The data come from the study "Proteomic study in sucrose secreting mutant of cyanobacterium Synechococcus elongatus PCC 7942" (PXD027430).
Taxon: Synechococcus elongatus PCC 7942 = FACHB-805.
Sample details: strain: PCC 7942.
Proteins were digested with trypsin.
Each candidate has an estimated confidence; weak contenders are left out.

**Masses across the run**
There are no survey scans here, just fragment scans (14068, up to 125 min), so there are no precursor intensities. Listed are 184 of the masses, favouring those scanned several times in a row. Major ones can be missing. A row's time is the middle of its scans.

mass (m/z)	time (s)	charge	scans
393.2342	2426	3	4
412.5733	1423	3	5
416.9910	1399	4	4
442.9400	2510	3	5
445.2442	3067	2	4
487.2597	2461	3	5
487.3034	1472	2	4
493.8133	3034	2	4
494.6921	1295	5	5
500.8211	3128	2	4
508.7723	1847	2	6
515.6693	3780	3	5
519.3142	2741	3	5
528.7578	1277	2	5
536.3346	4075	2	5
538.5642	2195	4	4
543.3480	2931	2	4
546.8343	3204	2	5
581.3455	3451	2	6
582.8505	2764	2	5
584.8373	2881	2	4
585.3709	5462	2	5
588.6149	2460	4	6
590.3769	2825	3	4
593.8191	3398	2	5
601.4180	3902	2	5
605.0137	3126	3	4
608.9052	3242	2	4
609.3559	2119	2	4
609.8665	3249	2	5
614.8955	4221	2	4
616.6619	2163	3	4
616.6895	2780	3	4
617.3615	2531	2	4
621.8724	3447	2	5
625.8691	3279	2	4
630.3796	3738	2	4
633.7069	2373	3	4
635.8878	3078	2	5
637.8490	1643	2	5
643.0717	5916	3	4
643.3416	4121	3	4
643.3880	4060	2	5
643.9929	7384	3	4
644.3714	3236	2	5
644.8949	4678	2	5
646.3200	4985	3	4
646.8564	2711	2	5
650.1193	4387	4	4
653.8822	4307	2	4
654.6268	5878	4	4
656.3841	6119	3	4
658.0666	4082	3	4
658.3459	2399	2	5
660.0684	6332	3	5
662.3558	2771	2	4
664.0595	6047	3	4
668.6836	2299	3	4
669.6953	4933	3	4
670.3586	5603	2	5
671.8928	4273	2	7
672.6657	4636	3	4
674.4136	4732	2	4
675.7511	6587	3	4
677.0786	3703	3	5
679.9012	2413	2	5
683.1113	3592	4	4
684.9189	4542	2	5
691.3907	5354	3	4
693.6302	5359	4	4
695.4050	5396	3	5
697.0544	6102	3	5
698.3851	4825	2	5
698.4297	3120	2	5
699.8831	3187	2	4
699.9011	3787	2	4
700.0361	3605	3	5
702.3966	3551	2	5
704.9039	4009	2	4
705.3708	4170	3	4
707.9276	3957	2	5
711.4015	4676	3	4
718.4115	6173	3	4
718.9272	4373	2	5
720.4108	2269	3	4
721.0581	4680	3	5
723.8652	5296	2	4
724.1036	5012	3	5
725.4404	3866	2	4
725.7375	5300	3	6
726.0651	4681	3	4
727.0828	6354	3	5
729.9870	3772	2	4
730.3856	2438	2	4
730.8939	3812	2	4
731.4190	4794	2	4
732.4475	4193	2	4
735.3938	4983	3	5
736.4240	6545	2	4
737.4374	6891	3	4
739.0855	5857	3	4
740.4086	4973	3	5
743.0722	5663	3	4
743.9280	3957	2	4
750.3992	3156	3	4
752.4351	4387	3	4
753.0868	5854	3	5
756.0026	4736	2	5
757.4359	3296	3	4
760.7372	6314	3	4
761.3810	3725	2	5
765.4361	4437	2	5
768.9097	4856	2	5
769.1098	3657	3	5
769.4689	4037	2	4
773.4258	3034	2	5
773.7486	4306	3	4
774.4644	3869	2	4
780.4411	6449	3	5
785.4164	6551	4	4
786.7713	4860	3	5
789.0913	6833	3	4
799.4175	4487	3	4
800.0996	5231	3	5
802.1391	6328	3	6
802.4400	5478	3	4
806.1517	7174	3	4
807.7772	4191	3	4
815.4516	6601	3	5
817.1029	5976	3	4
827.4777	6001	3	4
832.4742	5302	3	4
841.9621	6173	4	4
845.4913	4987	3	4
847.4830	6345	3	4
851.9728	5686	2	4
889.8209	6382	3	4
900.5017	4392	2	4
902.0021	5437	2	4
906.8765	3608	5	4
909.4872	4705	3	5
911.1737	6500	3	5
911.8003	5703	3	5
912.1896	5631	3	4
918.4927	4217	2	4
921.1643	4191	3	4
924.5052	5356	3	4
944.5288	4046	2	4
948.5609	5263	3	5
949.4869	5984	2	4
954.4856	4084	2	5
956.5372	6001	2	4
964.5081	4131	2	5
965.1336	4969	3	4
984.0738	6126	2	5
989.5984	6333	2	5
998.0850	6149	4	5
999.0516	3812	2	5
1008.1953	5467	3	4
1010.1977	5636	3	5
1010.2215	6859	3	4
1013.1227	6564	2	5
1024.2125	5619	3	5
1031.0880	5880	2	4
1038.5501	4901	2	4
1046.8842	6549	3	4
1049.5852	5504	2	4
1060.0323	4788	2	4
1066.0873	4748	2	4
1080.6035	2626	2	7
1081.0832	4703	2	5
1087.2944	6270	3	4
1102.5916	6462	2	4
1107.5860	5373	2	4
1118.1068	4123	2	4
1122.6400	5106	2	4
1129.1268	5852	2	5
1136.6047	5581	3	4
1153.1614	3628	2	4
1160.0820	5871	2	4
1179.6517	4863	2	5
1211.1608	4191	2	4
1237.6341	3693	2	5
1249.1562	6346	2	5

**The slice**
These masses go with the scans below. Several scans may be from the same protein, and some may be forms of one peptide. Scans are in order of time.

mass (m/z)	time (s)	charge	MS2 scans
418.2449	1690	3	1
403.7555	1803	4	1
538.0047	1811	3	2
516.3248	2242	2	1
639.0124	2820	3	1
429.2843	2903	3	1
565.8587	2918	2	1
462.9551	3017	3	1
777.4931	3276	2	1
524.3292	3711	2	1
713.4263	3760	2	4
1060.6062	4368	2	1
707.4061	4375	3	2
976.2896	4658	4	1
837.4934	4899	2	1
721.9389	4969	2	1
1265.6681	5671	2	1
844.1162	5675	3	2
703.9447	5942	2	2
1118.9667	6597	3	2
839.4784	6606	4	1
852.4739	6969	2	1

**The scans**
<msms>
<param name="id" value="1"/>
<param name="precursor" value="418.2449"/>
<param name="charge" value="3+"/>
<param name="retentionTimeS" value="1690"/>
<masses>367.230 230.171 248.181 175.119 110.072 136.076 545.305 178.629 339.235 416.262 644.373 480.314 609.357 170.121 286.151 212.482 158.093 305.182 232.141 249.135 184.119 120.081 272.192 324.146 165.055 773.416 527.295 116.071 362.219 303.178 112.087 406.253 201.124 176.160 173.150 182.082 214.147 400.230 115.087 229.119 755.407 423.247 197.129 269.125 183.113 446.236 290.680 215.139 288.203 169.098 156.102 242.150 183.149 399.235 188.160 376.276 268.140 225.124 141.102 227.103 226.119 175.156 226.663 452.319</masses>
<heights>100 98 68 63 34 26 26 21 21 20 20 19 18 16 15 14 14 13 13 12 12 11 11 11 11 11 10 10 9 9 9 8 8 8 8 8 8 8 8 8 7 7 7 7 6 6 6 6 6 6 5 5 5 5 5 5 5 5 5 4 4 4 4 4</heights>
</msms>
Best hit: [TMT6plex]-HIEVELQR
Confidence in the match: firm
Close rivals: none found
Annotated peaks:
110.072	imm. H
112.087	imm. R-NH3
158.093	y1-NH3+
175.119	y1+
184.119	b1++
201.124	internal EV-CO
229.119	internal EV
230.171	whole tag
242.150	internal LQ
286.151	y2-NH3+
303.178	y2+
305.182	b3++
339.235	a1+
367.230	b1+
399.235	y3-NH3+
416.262	y3+
452.319	a2+
480.314	b2+
527.295	y4-H2O+
545.305	y4+
609.357	b3+
644.373	y5+
755.407	y6-H2O+
773.416	y6+

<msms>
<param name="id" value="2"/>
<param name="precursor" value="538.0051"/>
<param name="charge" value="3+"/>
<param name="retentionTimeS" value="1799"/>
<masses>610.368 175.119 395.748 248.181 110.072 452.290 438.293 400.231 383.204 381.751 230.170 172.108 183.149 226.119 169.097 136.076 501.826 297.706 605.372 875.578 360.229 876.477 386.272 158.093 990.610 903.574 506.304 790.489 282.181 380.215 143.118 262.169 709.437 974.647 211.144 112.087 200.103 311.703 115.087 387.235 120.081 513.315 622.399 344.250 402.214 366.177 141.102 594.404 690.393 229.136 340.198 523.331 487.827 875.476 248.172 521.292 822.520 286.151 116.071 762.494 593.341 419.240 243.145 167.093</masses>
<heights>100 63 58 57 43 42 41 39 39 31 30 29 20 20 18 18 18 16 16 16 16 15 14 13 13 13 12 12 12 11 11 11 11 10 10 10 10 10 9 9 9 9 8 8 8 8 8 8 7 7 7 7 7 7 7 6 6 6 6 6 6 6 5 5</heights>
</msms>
Best hit: [TMT6plex]-RHVPALVPLPQR
Confidence in the match: firm
Close rivals: none found
Annotated peaks:
110.072	imm. H
112.087	imm. R-NH3
141.102	internal PA-CO
158.093	y1-NH3+
169.097	internal PA
175.119	y1+
183.149	internal PL-CO
211.144	internal PL
226.119	internal PQ
230.170	whole tag
262.169	b2++
282.181	internal PAL
286.151	y2-NH3+
311.703	b3++
360.229	b4++
383.204	y3-NH3+
386.272	b1+
387.235	b5-NH3++
395.748	b5++
400.231	y3+
452.290	b6++
501.826	b7++
506.304	b2-NH3+
513.315	y4+
523.331	b2+
593.341	y5-NH3+
594.404	a3+
605.372	b3-NH3+
610.368	y5+
622.399	b3+
709.437	y6+
762.494	a5+
790.489	b5+
822.520	y7+
875.578	a6+
903.574	b6+
990.610	y9+

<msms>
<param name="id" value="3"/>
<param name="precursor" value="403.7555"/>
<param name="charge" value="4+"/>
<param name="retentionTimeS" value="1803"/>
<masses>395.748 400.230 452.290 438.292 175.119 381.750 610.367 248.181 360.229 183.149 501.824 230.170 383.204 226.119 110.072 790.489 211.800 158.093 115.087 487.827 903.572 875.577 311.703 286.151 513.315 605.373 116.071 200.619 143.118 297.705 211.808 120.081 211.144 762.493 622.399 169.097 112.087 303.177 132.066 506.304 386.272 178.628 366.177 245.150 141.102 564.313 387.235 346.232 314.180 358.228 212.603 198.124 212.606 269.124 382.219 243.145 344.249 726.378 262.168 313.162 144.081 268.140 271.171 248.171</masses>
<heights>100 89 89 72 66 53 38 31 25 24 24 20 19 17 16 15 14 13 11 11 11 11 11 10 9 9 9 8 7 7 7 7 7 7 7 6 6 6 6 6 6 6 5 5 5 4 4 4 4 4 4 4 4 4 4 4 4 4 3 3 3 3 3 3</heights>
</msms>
The same neutral mass as scan 2, at another charge and at about the same time. Shared peaks include that scan's b5++, b6+, b6++, b7++, y1+, y3+, y4+ and y5+.
Best hit: [TMT6plex]-RHVPALVPLPQR
Confidence in the match: firm
Close rivals: none found
Annotated peaks:
110.072	imm. H
112.087	imm. R-NH3
141.102	internal PA-CO
158.093	y1-NH3+
169.097	internal PA
175.119	y1+
183.149	internal PL-CO
198.124	internal PQ-CO
200.619	y3++
211.144	internal PL
226.119	internal PQ
230.170	whole tag
262.168	b2++
286.151	y2-NH3+
303.177	y2+
311.703	b3++
360.229	b4++
382.219	y3-H2O+
383.204	y3-NH3+
386.272	b1+
387.235	b5-NH3++
395.748	b5++
400.230	y3+
452.290	b6++
501.824	b7++
506.304	b2-NH3+
513.315	y4+
605.373	b3-NH3+
610.367	y5+
622.399	b3+
762.493	a5+
790.489	b5+
875.577	a6+
903.572	b6+

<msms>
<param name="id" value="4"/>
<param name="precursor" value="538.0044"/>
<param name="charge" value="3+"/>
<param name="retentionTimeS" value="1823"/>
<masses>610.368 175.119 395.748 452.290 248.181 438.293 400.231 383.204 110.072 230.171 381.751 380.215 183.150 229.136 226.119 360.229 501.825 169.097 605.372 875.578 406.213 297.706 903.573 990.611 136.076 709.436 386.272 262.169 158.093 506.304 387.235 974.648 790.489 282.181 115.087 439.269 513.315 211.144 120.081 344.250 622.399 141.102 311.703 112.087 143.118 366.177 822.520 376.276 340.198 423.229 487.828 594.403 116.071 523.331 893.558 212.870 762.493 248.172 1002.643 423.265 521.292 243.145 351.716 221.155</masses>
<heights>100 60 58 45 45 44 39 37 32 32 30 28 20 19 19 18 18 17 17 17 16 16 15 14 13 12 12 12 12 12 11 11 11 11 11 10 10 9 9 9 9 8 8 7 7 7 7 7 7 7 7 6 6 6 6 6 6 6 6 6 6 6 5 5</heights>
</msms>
Same neutral mass as scan 3, at another charge and at about the same time. Shared peaks include that scan's b5++, b6+, b6++, b7++, y1+, y3+, y4+ and y5+.
Best hit: [TMT6plex]-RHVPALVPLPQR
Confidence in the match: firm
Close rivals: none found
Annotated peaks:
110.072	imm. H
112.087	imm. R-NH3
141.102	internal PA-CO
158.093	y1-NH3+
169.097	internal PA
175.119	y1+
183.150	internal PL-CO
211.144	internal PL
226.119	internal PQ
230.171	whole tag
262.169	b2++
282.181	internal PAL
311.703	b3++
351.716	b4-NH3++
360.229	b4++
383.204	y3-NH3+
386.272	b1+
387.235	b5-NH3++
395.748	b5++
400.231	y3+
452.290	b6++
501.825	b7++
506.304	b2-NH3+
513.315	y4+
523.331	b2+
594.403	a3+
605.372	b3-NH3+
610.368	y5+
622.399	b3+
709.436	y6+
762.493	a5+
790.489	b5+
822.520	y7+
875.578	a6+
893.558	y8+
903.573	b6+
974.648	a7+
990.611	y9+
1002.643	b7+

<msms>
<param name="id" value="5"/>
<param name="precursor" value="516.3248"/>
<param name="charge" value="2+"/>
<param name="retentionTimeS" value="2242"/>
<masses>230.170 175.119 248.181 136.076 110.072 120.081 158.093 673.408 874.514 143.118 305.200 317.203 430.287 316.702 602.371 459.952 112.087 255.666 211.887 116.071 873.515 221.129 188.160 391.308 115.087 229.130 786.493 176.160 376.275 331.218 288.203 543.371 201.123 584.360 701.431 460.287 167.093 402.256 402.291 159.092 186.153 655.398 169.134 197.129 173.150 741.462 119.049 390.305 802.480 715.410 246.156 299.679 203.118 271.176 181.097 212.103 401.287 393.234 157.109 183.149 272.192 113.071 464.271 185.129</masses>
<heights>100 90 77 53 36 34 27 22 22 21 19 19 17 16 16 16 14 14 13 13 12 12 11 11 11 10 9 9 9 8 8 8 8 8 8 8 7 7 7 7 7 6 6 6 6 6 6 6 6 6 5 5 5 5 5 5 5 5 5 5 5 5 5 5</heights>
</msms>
Best hit: [TMT6plex]-TALSALAR
Confidence in the match: firm
Close rivals: none found
Annotated peaks:
112.087	imm. R-NH3
157.109	y1-H2O+
158.093	y1-NH3+
175.119	y1+
229.130	y2-NH3+
230.170	whole tag
246.156	y2+
331.218	b1+
402.256	b2+
584.360	b4-H2O+
602.371	b4+
655.398	b5-H2O+
673.408	b5+
701.431	y7+
786.493	b6+

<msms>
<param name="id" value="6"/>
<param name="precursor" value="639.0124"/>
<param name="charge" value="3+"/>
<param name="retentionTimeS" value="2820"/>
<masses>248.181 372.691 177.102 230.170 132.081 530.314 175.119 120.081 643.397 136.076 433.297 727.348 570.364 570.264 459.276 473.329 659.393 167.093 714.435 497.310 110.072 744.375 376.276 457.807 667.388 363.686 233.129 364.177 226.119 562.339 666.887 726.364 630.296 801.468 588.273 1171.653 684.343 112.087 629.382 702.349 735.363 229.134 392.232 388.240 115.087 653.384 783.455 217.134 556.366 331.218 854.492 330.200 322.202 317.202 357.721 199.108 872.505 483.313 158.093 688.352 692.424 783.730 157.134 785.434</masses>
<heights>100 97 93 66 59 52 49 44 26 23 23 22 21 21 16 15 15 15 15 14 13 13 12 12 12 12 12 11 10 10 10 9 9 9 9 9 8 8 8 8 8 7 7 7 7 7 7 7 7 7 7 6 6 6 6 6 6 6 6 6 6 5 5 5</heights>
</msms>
Best hit: [TMT6plex]-SAAAIASALADPSNRDR
Confidence in the match: firm
Close rivals: none found
Annotated peaks:
112.087	imm. R-NH3
158.093	y1-NH3+
175.119	y1+
230.170	whole tag
317.202	b1+
363.686	y6-H2O++
364.177	y6-NH3++
372.691	y6++
388.240	b2+
459.276	b3+
530.314	b4+
570.264	internal PSNRD
630.296	y5-NH3+
643.397	b5+
714.435	b6+
726.364	y6-H2O+
727.348	y6-NH3+
744.375	y6+
783.455	b7-H2O+
801.468	b7+
854.492	b8-H2O+
872.505	b8+
1171.653	b11+

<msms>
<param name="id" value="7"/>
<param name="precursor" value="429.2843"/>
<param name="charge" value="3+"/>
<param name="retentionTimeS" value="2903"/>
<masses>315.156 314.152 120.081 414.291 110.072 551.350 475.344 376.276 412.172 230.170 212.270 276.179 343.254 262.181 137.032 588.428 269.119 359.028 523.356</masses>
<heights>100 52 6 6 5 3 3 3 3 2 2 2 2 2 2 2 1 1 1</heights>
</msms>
Best hit: [TMT6plex]-LAHFLVK[TMT6plex]
Confidence in the match: firm
Close rivals: none found
Annotated peaks:
110.072	imm. H
120.081	imm. F
230.170	whole tag
276.179	b3++
343.254	b1+
376.276	y1+
414.291	b2+
475.344	y2+
523.356	a3+
551.350	b3+
588.428	y3+

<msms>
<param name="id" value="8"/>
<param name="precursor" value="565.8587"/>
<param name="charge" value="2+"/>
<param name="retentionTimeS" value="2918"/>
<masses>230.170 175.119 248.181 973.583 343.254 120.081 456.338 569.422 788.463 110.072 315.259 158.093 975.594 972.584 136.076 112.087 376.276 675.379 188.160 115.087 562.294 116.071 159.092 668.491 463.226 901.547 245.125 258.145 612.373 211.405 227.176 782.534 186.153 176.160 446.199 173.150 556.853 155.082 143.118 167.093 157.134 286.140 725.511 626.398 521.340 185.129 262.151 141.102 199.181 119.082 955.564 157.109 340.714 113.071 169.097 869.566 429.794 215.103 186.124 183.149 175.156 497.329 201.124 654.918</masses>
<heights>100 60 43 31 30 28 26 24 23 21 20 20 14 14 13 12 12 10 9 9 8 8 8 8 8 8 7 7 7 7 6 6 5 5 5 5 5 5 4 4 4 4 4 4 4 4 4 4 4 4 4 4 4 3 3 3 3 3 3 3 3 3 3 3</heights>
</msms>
Best hit: [TMT6plex]-ILLVGGSSR
Confidence in the match: firm
Close rivals: none found
Annotated peaks:
112.087	imm. R-NH3
157.109	y1-H2O+
158.093	y1-NH3+
175.119	y1+
230.170	whole tag
245.125	y2-NH3+
262.151	y2+
315.259	a1+
343.254	b1+
446.199	y5-NH3+
456.338	b2+
463.226	y5+
556.853	prec-H2O++
562.294	y6+
569.422	b3+
668.491	b4+
675.379	y7+
725.511	b5+
782.534	b6+
788.463	y8+
869.566	b7+

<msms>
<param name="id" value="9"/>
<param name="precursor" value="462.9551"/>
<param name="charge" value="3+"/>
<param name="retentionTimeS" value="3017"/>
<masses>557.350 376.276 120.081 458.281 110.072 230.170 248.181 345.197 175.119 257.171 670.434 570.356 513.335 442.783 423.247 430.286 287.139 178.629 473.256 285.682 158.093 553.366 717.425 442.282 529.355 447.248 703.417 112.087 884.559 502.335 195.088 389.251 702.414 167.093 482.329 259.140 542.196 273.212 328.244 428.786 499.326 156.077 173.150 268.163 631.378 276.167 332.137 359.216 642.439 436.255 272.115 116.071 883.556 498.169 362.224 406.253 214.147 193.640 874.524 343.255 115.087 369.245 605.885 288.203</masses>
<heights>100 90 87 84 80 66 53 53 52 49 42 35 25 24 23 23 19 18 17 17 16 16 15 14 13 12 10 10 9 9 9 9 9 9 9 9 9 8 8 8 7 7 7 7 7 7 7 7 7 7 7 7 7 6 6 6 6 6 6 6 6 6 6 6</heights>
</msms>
Best hit: [TMT6plex]-DIVLFGHK[TMT6plex]
Confidence in the match: firm
Close rivals: none found
Annotated peaks:
110.072	imm. H
120.081	imm. F
167.093	internal GH-CO
195.088	internal GH
230.170	whole tag
257.171	y2++
285.682	y3++
345.197	b1+
359.216	y4++
376.276	y1+
430.286	a2+
458.281	b2+
513.335	y2+
529.355	a3+
557.350	b3+
570.356	y3+
642.439	a4+
670.434	b4+
717.425	y4+
874.524	b6+
Another precursor seems to contribute: [TMT6plex]-RLAIAEIITR [z=3] - y1+ 175.119, y2+ 276.167, y3+ 389.251, y4+ 502.335, y5+ 631.378, y6+ 702.414, b6+ 883.556

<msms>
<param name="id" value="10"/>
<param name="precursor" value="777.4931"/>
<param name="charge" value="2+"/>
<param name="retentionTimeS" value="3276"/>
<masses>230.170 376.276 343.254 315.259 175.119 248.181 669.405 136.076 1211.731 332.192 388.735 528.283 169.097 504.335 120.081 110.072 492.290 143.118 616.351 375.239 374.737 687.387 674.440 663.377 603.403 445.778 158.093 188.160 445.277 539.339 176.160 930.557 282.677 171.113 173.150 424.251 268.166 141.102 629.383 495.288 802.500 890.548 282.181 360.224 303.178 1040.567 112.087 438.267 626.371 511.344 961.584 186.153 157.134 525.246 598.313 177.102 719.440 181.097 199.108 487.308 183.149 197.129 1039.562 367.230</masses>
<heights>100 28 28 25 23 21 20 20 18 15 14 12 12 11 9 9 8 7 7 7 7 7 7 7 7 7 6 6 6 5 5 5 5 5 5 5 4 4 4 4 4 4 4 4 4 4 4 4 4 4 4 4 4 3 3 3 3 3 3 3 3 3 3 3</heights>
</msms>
Best hit: [TMT6plex]-IPAIQQAVQK[TMT6plex]
Confidence in the match: firm
Close rivals: none found
Annotated peaks:
230.170	whole tag
282.181	internal PAI
315.259	a1+
343.254	b1+
376.276	y1+
487.308	y2-NH3+
504.335	y2+
511.344	b3+
603.403	y3+
674.440	y4+
802.500	y5+
930.557	y6+
1211.731	y9+

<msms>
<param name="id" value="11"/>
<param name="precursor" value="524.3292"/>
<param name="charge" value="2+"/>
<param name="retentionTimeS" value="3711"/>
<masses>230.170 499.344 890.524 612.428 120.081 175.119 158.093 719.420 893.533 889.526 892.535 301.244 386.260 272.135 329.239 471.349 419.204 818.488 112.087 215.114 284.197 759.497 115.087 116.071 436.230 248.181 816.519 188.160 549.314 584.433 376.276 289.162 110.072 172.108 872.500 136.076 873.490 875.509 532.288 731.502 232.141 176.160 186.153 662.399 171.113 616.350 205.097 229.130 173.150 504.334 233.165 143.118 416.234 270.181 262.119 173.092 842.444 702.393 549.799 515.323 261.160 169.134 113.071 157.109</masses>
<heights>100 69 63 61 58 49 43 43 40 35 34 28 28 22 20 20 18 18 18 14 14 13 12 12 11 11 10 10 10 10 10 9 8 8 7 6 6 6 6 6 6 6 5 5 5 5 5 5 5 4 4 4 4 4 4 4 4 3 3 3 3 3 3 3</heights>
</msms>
Best hit: [TMT6plex]-VGLLFGGR
Confidence in the match: firm
Close rivals: none found
Annotated peaks:
112.087	imm. R-NH3
120.081	imm. F
143.118	internal GL-CO
157.109	y1-H2O+
158.093	y1-NH3+
171.113	internal GL
175.119	y1+
205.097	internal FG
215.114	y2-NH3+
230.170	whole tag
232.141	y2+
233.165	internal LF-CO
261.160	internal LF
262.119	internal FGG
272.135	y3-NH3+
284.197	internal GLL
289.162	y3+
301.244	a1+
329.239	b1+
386.260	b2+
419.204	y4-NH3+
436.230	y4+
471.349	a3+
499.344	b3+
515.323	prec-H2O++
532.288	y5-NH3+
549.314	y5+
584.433	a4+
612.428	b4+
662.399	y6+
702.393	y7-NH3+
719.420	y7+
731.502	a5+
759.497	b5+
816.519	b6+

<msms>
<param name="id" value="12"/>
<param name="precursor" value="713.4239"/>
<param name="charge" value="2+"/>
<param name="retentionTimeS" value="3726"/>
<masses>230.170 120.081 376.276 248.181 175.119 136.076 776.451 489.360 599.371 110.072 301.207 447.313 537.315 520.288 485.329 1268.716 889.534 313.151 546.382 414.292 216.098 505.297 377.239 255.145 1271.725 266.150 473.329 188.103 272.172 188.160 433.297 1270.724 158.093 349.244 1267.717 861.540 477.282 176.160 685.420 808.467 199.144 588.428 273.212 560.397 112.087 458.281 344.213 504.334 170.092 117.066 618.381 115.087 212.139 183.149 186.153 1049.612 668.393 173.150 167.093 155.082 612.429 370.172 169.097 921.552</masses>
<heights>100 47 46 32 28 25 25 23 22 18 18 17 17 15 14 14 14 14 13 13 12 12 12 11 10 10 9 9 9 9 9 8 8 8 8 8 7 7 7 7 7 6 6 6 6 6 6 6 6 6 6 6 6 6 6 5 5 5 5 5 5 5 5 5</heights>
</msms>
Best hit: [TMT6plex]-FQLTGIPPAPR
Confidence in the match: firm
Close rivals: none found
Annotated peaks:
112.087	imm. R-NH3
120.081	imm. F
158.093	y1-NH3+
175.119	y1+
230.170	whole tag
255.145	y2-NH3+
266.150	internal PPA
272.172	y2+
349.244	a1+
377.239	b1+
505.297	b2+
520.288	y5-NH3+
537.315	y5+
618.381	b3+
776.451	b5+
808.467	y8+
861.540	a6+
889.534	b6+
921.552	y9+
1049.612	y10+

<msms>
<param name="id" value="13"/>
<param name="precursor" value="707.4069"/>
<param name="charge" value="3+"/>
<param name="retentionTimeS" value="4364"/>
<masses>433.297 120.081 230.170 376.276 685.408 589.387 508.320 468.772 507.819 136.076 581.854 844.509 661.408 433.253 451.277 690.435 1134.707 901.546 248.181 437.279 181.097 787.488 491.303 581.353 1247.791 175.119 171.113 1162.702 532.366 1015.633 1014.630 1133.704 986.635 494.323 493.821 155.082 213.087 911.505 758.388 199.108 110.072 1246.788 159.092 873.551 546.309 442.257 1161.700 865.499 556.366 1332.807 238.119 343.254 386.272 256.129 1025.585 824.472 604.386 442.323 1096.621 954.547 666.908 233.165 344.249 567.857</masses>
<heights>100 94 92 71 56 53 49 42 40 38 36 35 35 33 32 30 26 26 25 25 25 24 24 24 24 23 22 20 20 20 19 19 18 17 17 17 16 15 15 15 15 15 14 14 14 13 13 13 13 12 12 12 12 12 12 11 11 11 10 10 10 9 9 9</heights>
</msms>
Best hit: [TMT6plex]-IVNEPTAAALSYGLDK[TMT6plex]
Confidence in the match: firm
Close rivals: none found
Annotated peaks:
136.076	imm. Y
230.170	whole tag
343.254	b1+
376.276	y1+
442.323	b2+
491.303	y2+
556.366	b3+
604.386	y3+
661.408	y4+
685.408	b4+
824.472	y5+
865.499	b6-H2O+
911.505	y6+
954.547	b7+
1025.585	b8+
1096.621	b9+
Another precursor seems to contribute: [TMT6plex]-RPIASFIFLGPTGVGK[TMT6plex] [z=3] - y2+ 433.297, y3+ 532.366, y4+ 589.387, y5+ 690.435, y6+ 787.488, y7+ 844.509, b6+ 901.546, b7+ 1014.630, b8+ 1161.700

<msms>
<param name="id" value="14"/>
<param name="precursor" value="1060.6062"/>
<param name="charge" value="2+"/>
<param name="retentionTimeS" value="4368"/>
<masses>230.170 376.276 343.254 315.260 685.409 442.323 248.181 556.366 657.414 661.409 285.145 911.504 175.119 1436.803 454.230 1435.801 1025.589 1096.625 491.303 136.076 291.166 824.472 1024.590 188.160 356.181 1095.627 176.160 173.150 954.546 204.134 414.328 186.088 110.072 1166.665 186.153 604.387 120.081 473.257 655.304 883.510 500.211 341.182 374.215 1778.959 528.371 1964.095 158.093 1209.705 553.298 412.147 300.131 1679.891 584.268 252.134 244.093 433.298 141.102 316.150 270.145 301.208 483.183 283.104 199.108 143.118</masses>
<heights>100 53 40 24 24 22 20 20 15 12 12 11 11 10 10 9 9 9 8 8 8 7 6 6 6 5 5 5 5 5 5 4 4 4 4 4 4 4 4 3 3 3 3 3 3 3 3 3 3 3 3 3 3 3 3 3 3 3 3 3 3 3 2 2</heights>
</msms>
Same neutral mass as scan 13, at another charge and at about the same time. Shared peaks include scan 13's b8+, b9+, y1+, y2+, y3+, y4+, y5+ and y6+.
Best hit: [TMT6plex]-IVNEPTAAALSYGLDK[TMT6plex]
Confidence in the match: firm
Close rivals: none found
Annotated peaks:
136.076	imm. Y
199.108	internal PT
230.170	whole tag
244.093	internal NE
252.134	internal PTA-H2O
270.145	internal PTA
315.260	a1+
341.182	internal PTAA
343.254	b1+
376.276	y1+
414.328	a2+
442.323	b2+
491.303	y2+
528.371	a3+
556.366	b3+
604.387	y3+
657.414	a4+
661.409	y4+
685.409	b4+
824.472	y5+
883.510	b6+
911.504	y6+
954.546	b7+
1024.590	y7+
1025.589	b8+
1095.627	y8+
1096.625	b9+
1166.665	y9+
1209.705	b10+
1435.801	y12+
1436.803	y12+ M+1

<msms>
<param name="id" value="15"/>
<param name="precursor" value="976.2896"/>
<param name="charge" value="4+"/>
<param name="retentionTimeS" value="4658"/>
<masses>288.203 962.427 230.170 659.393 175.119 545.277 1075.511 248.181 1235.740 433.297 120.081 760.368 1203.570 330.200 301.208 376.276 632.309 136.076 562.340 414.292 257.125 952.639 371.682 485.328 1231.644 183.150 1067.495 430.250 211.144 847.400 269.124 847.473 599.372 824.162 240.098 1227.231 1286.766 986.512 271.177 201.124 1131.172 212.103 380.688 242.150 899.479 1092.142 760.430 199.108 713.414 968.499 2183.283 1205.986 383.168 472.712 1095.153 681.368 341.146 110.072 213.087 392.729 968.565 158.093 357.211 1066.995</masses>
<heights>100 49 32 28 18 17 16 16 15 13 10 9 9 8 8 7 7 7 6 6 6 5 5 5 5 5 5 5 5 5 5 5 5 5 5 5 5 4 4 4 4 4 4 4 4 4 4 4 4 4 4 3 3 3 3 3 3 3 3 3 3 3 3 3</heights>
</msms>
Best hit: [TMT6plex]-AEDSQSDIQQTPLASLLK[TMT6plex]PLPAGDRQPLADLR
Confidence in the match: good
Close rivals: none found
Annotated peaks:
158.093	y1-NH3+
175.119	y1+
183.150	internal PL-CO
199.108	internal TP
201.124	internal SL
211.144	internal PL
230.170	whole tag
242.150	internal IQ
257.125	internal QQ
271.177	y2-NH3+
288.203	y2+
301.208	b1+
341.146	internal PAGD
430.250	b2+
545.277	b3+
632.309	b4+
760.368	b5+
824.162	y21+++
847.400	b6+
962.427	b7+
968.565	y8+
1075.511	b8+
1095.153	y18++
1203.570	b9+
1227.231	y21-NH3++
1235.740	y21++

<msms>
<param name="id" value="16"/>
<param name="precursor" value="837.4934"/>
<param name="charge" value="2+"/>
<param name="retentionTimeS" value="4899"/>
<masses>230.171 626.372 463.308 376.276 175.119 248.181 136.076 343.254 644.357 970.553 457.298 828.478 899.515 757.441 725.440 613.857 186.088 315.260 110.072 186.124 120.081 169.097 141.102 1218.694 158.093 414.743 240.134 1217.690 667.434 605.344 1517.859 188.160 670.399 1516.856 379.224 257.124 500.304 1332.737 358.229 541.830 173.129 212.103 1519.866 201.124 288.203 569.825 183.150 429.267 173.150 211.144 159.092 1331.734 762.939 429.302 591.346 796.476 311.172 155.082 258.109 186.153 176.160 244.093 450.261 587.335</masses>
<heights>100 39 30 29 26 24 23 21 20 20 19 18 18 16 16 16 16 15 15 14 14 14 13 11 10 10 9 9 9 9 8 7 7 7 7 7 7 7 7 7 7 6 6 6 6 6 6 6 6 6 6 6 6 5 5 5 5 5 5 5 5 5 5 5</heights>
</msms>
Best hit: [TMT6plex]-LNPLYEQLVSLR
Confidence in the match: firm
Close rivals: none found
Annotated peaks:
136.076	imm. Y
158.093	y1-NH3+
175.119	y1+
230.171	whole tag
288.203	y2+
315.260	a1+
343.254	b1+
358.229	y6++
429.302	a2+
457.298	b2+
667.434	b4+
1217.690	y10+
1218.694	y10+ M+1
1331.734	y11+
1332.737	y11+ M+1

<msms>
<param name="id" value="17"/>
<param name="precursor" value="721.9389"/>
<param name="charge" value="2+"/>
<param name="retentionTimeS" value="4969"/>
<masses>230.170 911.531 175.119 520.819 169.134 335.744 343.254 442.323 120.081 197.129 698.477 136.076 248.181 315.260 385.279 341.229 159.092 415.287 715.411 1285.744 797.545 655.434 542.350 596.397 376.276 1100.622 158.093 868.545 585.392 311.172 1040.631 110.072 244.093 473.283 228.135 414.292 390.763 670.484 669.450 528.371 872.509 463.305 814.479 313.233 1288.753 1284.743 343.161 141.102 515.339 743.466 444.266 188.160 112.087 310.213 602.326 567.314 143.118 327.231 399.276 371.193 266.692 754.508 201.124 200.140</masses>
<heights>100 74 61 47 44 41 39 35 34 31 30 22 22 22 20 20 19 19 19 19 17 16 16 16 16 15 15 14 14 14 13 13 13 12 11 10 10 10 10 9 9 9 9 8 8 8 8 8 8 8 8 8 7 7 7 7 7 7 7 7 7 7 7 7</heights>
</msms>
Best hit: [TMT6plex]-IAQIVNLWTR
Confidence in the match: firm
Close rivals: none found
Annotated peaks:
112.087	imm. R-NH3
158.093	y1-NH3+
159.092	imm. W
175.119	y1+
230.170	whole tag
315.260	a1+
343.254	b1+
414.292	b2+
542.350	b3+
655.434	b4+
754.508	b5+
868.545	b6+
1100.622	y9+

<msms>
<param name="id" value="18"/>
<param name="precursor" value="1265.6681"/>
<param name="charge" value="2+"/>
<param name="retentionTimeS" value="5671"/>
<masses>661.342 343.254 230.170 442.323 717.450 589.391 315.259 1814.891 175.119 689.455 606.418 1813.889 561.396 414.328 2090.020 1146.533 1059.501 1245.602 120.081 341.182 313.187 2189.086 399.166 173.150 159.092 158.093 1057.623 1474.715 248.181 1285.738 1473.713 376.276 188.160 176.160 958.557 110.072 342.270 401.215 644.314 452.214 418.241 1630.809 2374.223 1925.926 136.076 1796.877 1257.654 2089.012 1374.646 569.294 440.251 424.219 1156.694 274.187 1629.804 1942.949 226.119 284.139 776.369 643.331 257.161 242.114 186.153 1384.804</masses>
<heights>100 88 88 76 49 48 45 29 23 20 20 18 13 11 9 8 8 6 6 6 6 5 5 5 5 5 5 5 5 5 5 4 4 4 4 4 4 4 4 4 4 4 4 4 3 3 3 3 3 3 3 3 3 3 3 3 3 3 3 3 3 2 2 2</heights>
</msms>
Best hit: [TMT6plex]-IVFQPSGVVEVSPWDGWGSVR
Confidence in the match: firm
Close rivals: none found
Annotated peaks:
120.081	imm. F
158.093	y1-NH3+
159.092	imm. W
175.119	y1+
226.119	internal QP
230.170	whole tag
242.114	internal PSG
257.161	y2-NH3+
274.187	y2+
284.139	internal PW
315.259	a1+
341.182	internal PSGV
343.254	b1+
399.166	internal PWD
401.215	y4-NH3+
414.328	a2+
418.241	y4+
440.251	internal PSGVV
442.323	b2+
561.396	a3+
569.294	internal PSGVVE
589.391	b3+
643.331	y6-H2O+
644.314	y6-NH3+
661.342	y6+
689.455	a4+
717.450	b4+
776.369	y7+
958.557	b7+
1057.623	b8+
1059.501	y9+
1146.533	y10+
1156.694	b9+
1245.602	y11+
1285.738	b10+
1374.646	y12+
1384.804	b11+
1473.713	y13+
1474.715	y13+ M+1
1629.804	y15+
1630.809	y15+ M+1
1813.889	y17+
1814.891	y17+ M+1
2089.012	y19+

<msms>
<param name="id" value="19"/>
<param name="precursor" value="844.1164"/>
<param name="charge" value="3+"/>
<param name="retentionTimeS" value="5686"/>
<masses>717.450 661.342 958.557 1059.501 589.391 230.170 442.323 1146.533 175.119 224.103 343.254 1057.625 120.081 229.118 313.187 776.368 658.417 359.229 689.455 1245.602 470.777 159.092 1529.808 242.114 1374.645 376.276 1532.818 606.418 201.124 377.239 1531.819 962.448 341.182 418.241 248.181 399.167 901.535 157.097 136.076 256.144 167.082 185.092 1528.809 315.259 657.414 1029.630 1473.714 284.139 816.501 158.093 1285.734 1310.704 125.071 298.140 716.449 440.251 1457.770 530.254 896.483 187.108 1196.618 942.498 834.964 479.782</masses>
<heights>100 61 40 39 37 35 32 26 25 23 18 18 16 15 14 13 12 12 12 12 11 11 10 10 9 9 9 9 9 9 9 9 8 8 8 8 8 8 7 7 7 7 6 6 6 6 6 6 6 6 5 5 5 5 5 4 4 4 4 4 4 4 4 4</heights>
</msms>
The same neutral mass as scan 18, in a different charge state and at about the same time. Shared peaks include that scan's y4+, y6+, y7+, y9+, y10+, y11+, y12+ and y13+.
Best hit: [TMT6plex]-IVFQPSGVVEVSPWDGWGSVR
Confidence in the match: firm
Close rivals: none found
Annotated peaks:
120.081	imm. F
157.097	internal GV
158.093	y1-NH3+
159.092	imm. W
167.082	internal PS-H2O
175.119	y1+
185.092	internal PS
187.108	internal VS
201.124	internal VE-CO
224.103	internal PSG-H2O
229.118	internal VE
230.170	whole tag
242.114	internal PSG
256.144	internal PW-CO
284.139	internal PW
315.259	a1+
341.182	internal PSGV
343.254	b1+
399.167	internal PWD
418.241	y4+
440.251	internal PSGVV
442.323	b2+
530.254	y9++
589.391	b3+
661.342	y6+
689.455	a4+
717.450	b4+
776.368	y7+
901.535	b6+
958.557	b7+
962.448	y8+
1029.630	a8+
1057.625	b8+
1059.501	y9+
1146.533	y10+
1245.602	y11+
1285.734	b10+
1374.645	y12+
1473.714	y13+

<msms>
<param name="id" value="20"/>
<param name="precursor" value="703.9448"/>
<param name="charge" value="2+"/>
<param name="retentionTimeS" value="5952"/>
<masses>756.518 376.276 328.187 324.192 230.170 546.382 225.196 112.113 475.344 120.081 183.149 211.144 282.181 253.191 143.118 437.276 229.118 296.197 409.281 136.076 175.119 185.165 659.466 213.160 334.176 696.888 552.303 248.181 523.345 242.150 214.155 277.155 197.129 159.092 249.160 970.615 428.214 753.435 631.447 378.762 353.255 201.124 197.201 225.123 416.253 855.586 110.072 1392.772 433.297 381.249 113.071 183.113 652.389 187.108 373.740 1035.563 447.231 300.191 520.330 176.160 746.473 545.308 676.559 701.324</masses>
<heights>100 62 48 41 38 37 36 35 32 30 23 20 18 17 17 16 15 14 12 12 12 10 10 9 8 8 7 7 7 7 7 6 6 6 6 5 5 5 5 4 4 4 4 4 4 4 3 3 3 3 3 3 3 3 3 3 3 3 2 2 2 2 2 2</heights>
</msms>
Best hit: [TMT6plex]-RFTNLAVK[TMT6plex]
Confidence in the match: good
Close rivals: none found
Annotated peaks:
120.081	imm. F
230.170	whole tag
376.276	y1+
475.344	y2+
546.382	y3+
659.466	y4+

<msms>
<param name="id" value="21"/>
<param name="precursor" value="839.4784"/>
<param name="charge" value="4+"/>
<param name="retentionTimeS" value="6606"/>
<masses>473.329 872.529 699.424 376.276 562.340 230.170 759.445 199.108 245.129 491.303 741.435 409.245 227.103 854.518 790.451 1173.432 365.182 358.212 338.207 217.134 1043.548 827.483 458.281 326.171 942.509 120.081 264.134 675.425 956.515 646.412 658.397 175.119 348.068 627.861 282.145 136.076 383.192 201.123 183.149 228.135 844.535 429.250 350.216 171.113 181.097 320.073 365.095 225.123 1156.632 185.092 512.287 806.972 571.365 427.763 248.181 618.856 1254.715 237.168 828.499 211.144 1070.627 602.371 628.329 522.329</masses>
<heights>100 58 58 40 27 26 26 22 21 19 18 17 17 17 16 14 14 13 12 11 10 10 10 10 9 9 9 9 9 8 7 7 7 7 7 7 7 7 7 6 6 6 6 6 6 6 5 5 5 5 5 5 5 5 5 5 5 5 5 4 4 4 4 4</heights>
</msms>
Best hit: [TMT6plex]-IDLSTLPTTTINLPFIATATVDGAPEPK[TMT6plex]
Confidence in the match: good
Close rivals: none found
Annotated peaks:
120.081	imm. F
171.113	internal PT-CO
181.097	internal PT-H2O
183.149	internal LP-CO
199.108	internal PT
201.123	internal LS
211.144	internal LP
217.134	internal PF-CO
227.103	internal PE
228.135	internal IN
230.170	whole tag
237.168	y2++
245.129	internal PF
350.216	y4++
358.212	internal LPF
376.276	y1+
429.250	internal PFIA
458.281	b2+
473.329	y2+
512.287	y8-H2O++
571.365	b3+
602.371	y3+
628.329	internal PTTTIN
658.397	b4+
699.424	y4+
741.435	b5-H2O+
759.445	b5+
827.483	y6+
844.535	a6+
854.518	b6-H2O+
872.529	b6+
942.509	y7+
1070.627	b8+
1254.715	b10-H2O+

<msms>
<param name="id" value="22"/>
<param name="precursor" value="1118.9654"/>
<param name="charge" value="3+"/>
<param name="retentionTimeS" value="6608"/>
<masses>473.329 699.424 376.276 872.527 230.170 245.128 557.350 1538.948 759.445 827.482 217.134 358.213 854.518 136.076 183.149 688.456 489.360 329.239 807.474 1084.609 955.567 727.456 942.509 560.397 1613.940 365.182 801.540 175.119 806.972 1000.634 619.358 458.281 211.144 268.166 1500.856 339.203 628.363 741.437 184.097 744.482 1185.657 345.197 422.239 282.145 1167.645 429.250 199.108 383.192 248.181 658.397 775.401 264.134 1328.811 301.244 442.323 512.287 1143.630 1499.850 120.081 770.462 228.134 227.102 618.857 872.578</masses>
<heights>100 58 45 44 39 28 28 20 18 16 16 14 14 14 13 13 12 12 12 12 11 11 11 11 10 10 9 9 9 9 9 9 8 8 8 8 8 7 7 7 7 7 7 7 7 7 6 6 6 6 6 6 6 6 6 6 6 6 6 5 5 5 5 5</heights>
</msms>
Same neutral mass as scan 21, in a different charge state and at about the same time. The peaks in common include scan 21's b4+, b5+, b6+, y1+, y2+, y4+, y6+ and y7+.
Best hit: [TMT6plex]-IDLSTLPTTTINLPFIATATVDGAPEPK[TMT6plex]
Confidence in the match: good
Close rivals: none found
Annotated peaks:
120.081	imm. F
183.149	internal LP-CO
199.108	internal PT
211.144	internal LP
217.134	internal PF-CO
227.102	internal PE
228.134	internal IN
230.170	whole tag
245.128	internal PF
358.213	internal LPF
376.276	y1+
429.250	internal PFIA
458.281	b2+
473.329	y2+
512.287	y8-H2O++
658.397	b4+
699.424	y4+
741.437	b5-H2O+
759.445	b5+
770.462	y5+
827.482	y6+
854.518	b6-H2O+
872.527	b6+
942.509	y7+
1499.850	b12+
1500.856	b12+ M+1

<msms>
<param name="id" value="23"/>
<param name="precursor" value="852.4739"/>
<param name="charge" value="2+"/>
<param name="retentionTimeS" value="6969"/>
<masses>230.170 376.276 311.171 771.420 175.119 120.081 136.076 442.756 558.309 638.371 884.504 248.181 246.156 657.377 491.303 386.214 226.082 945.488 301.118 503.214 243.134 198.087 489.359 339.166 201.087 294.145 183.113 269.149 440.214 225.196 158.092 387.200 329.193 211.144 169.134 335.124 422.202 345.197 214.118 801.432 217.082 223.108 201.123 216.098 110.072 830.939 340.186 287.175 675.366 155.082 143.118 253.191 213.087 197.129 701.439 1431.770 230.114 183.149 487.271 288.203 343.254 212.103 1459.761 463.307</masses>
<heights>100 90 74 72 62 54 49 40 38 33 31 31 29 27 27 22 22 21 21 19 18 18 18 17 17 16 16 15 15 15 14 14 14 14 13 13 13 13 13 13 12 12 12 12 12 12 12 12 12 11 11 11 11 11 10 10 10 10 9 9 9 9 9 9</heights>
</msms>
Best hit: [TMT6plex]-DAAAVNLLEAEVFI
Confidence in the match: good
Close rivals: none found
Annotated peaks:
120.081	imm. F
230.170	whole tag
345.197	b1+
487.271	b3+
558.309	b4+
657.377	b5+
771.420	b6+
884.504	b7+

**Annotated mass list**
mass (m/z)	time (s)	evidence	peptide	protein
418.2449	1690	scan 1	[TMT6plex]-HIEVELQR	dnaK1 (or a close relative)
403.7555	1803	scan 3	[TMT6plex]-RHVPALVPLPQR	DUF4335 domain-containing protein (Q31KD3)
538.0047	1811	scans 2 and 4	[TMT6plex]-RHVPALVPLPQR	DUF4335 domain-containing protein (Q31KD3)
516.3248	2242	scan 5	[TMT6plex]-TALSALAR	Uncharacterized protein (Q31QB4)
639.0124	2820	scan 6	[TMT6plex]-SAAAIASALADPSNRDR	ddl
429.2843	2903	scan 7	[TMT6plex]-LAHFLVK[TMT6plex]	Mo-dependent nitrogenase C-terminal domain-containing protein (Q31P48)
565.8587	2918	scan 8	[TMT6plex]-ILLVGGSSR	dnaK1 (or a close relative)
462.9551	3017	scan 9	[TMT6plex]-DIVLFGHK[TMT6plex]	Mo-dependent nitrogenase C-terminal domain-containing protein (Q31P48)
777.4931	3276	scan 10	[TMT6plex]-IPAIQQAVQK[TMT6plex]	dnaK1 (or a close relative)
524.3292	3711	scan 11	[TMT6plex]-VGLLFGGR	ddl
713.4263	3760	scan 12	[TMT6plex]-FQLTGIPPAPR	dnaK1 (or a close relative)
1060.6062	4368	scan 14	[TMT6plex]-IVNEPTAAALSYGLDK[TMT6plex]	dnaK1 (or a close relative)
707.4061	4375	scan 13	[TMT6plex]-IVNEPTAAALSYGLDK[TMT6plex]	dnaK1 (or a close relative)
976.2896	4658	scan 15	[TMT6plex]-AEDSQSDIQQTPLASLLK[TMT6plex]PLPAGDRQPLADLR	DUF4335 domain-containing protein (Q31KD3)
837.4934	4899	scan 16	[TMT6plex]-LNPLYEQLVSLR	Mo-dependent nitrogenase C-terminal domain-containing protein (Q31P48)
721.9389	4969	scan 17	[TMT6plex]-IAQIVNLWTR	Uncharacterized protein (Q31QB4)
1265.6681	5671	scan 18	[TMT6plex]-IVFQPSGVVEVSPWDGWGSVR	DUF4335 domain-containing protein (Q31KD3)
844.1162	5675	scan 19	[TMT6plex]-IVFQPSGVVEVSPWDGWGSVR	DUF4335 domain-containing protein (Q31KD3)
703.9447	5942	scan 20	[TMT6plex]-RFTNLAVK[TMT6plex]	Uncharacterized protein (Q31QB4)
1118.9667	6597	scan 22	[TMT6plex]-IDLSTLPTTTINLPFIATATVDGAPEPK[TMT6plex]	dnaK1 (or a close relative)
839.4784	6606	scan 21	[TMT6plex]-IDLSTLPTTTINLPFIATATVDGAPEPK[TMT6plex]	dnaK1 (or a close relative)
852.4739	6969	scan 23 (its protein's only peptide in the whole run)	[TMT6plex]-DAAAVNLLEAEVFI	dTDP-4-dehydrorhamnose 3,5-epimerase (Q31LE1) (rests on one peptide)

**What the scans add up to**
- Scans 1, 8, 10, 12, 13, 14, 21 and 22: 6 peptides of Chaperone protein dnaK1 (dnaK1, P50020). These scans cover residues 166-181, 265-300, 335-353 and 456-466 of its 655 residues. Each could also come from a close relative.
- Scans 2, 3, 4, 15, 18 and 19: 3 peptides of DUF4335 domain-containing protein (Synpcc7942_2456, Q31KD3). These scans cover residues 144-155 and 264-316 of its 316 residues.
- Scans 5, 17 and 20: 3 peptides of Uncharacterized protein (Synpcc7942_0723, Q31QB4). These scans cover residues 4-13, 37-44 and 152-159 of its 213 residues.
- Scans 6 and 11: 2 peptides of D-alanine--D-alanine ligase (ddl, Q31KL4). These scans cover residues 6-13 and 23-39 of its 347 residues.
- Scans 7, 9 and 16: 3 peptides of Mo-dependent nitrogenase C-terminal domain-containing protein (Synpcc7942_1141, Q31P48). These scans cover residues 152-158, 169-176 and 186-197 of its 228 residues.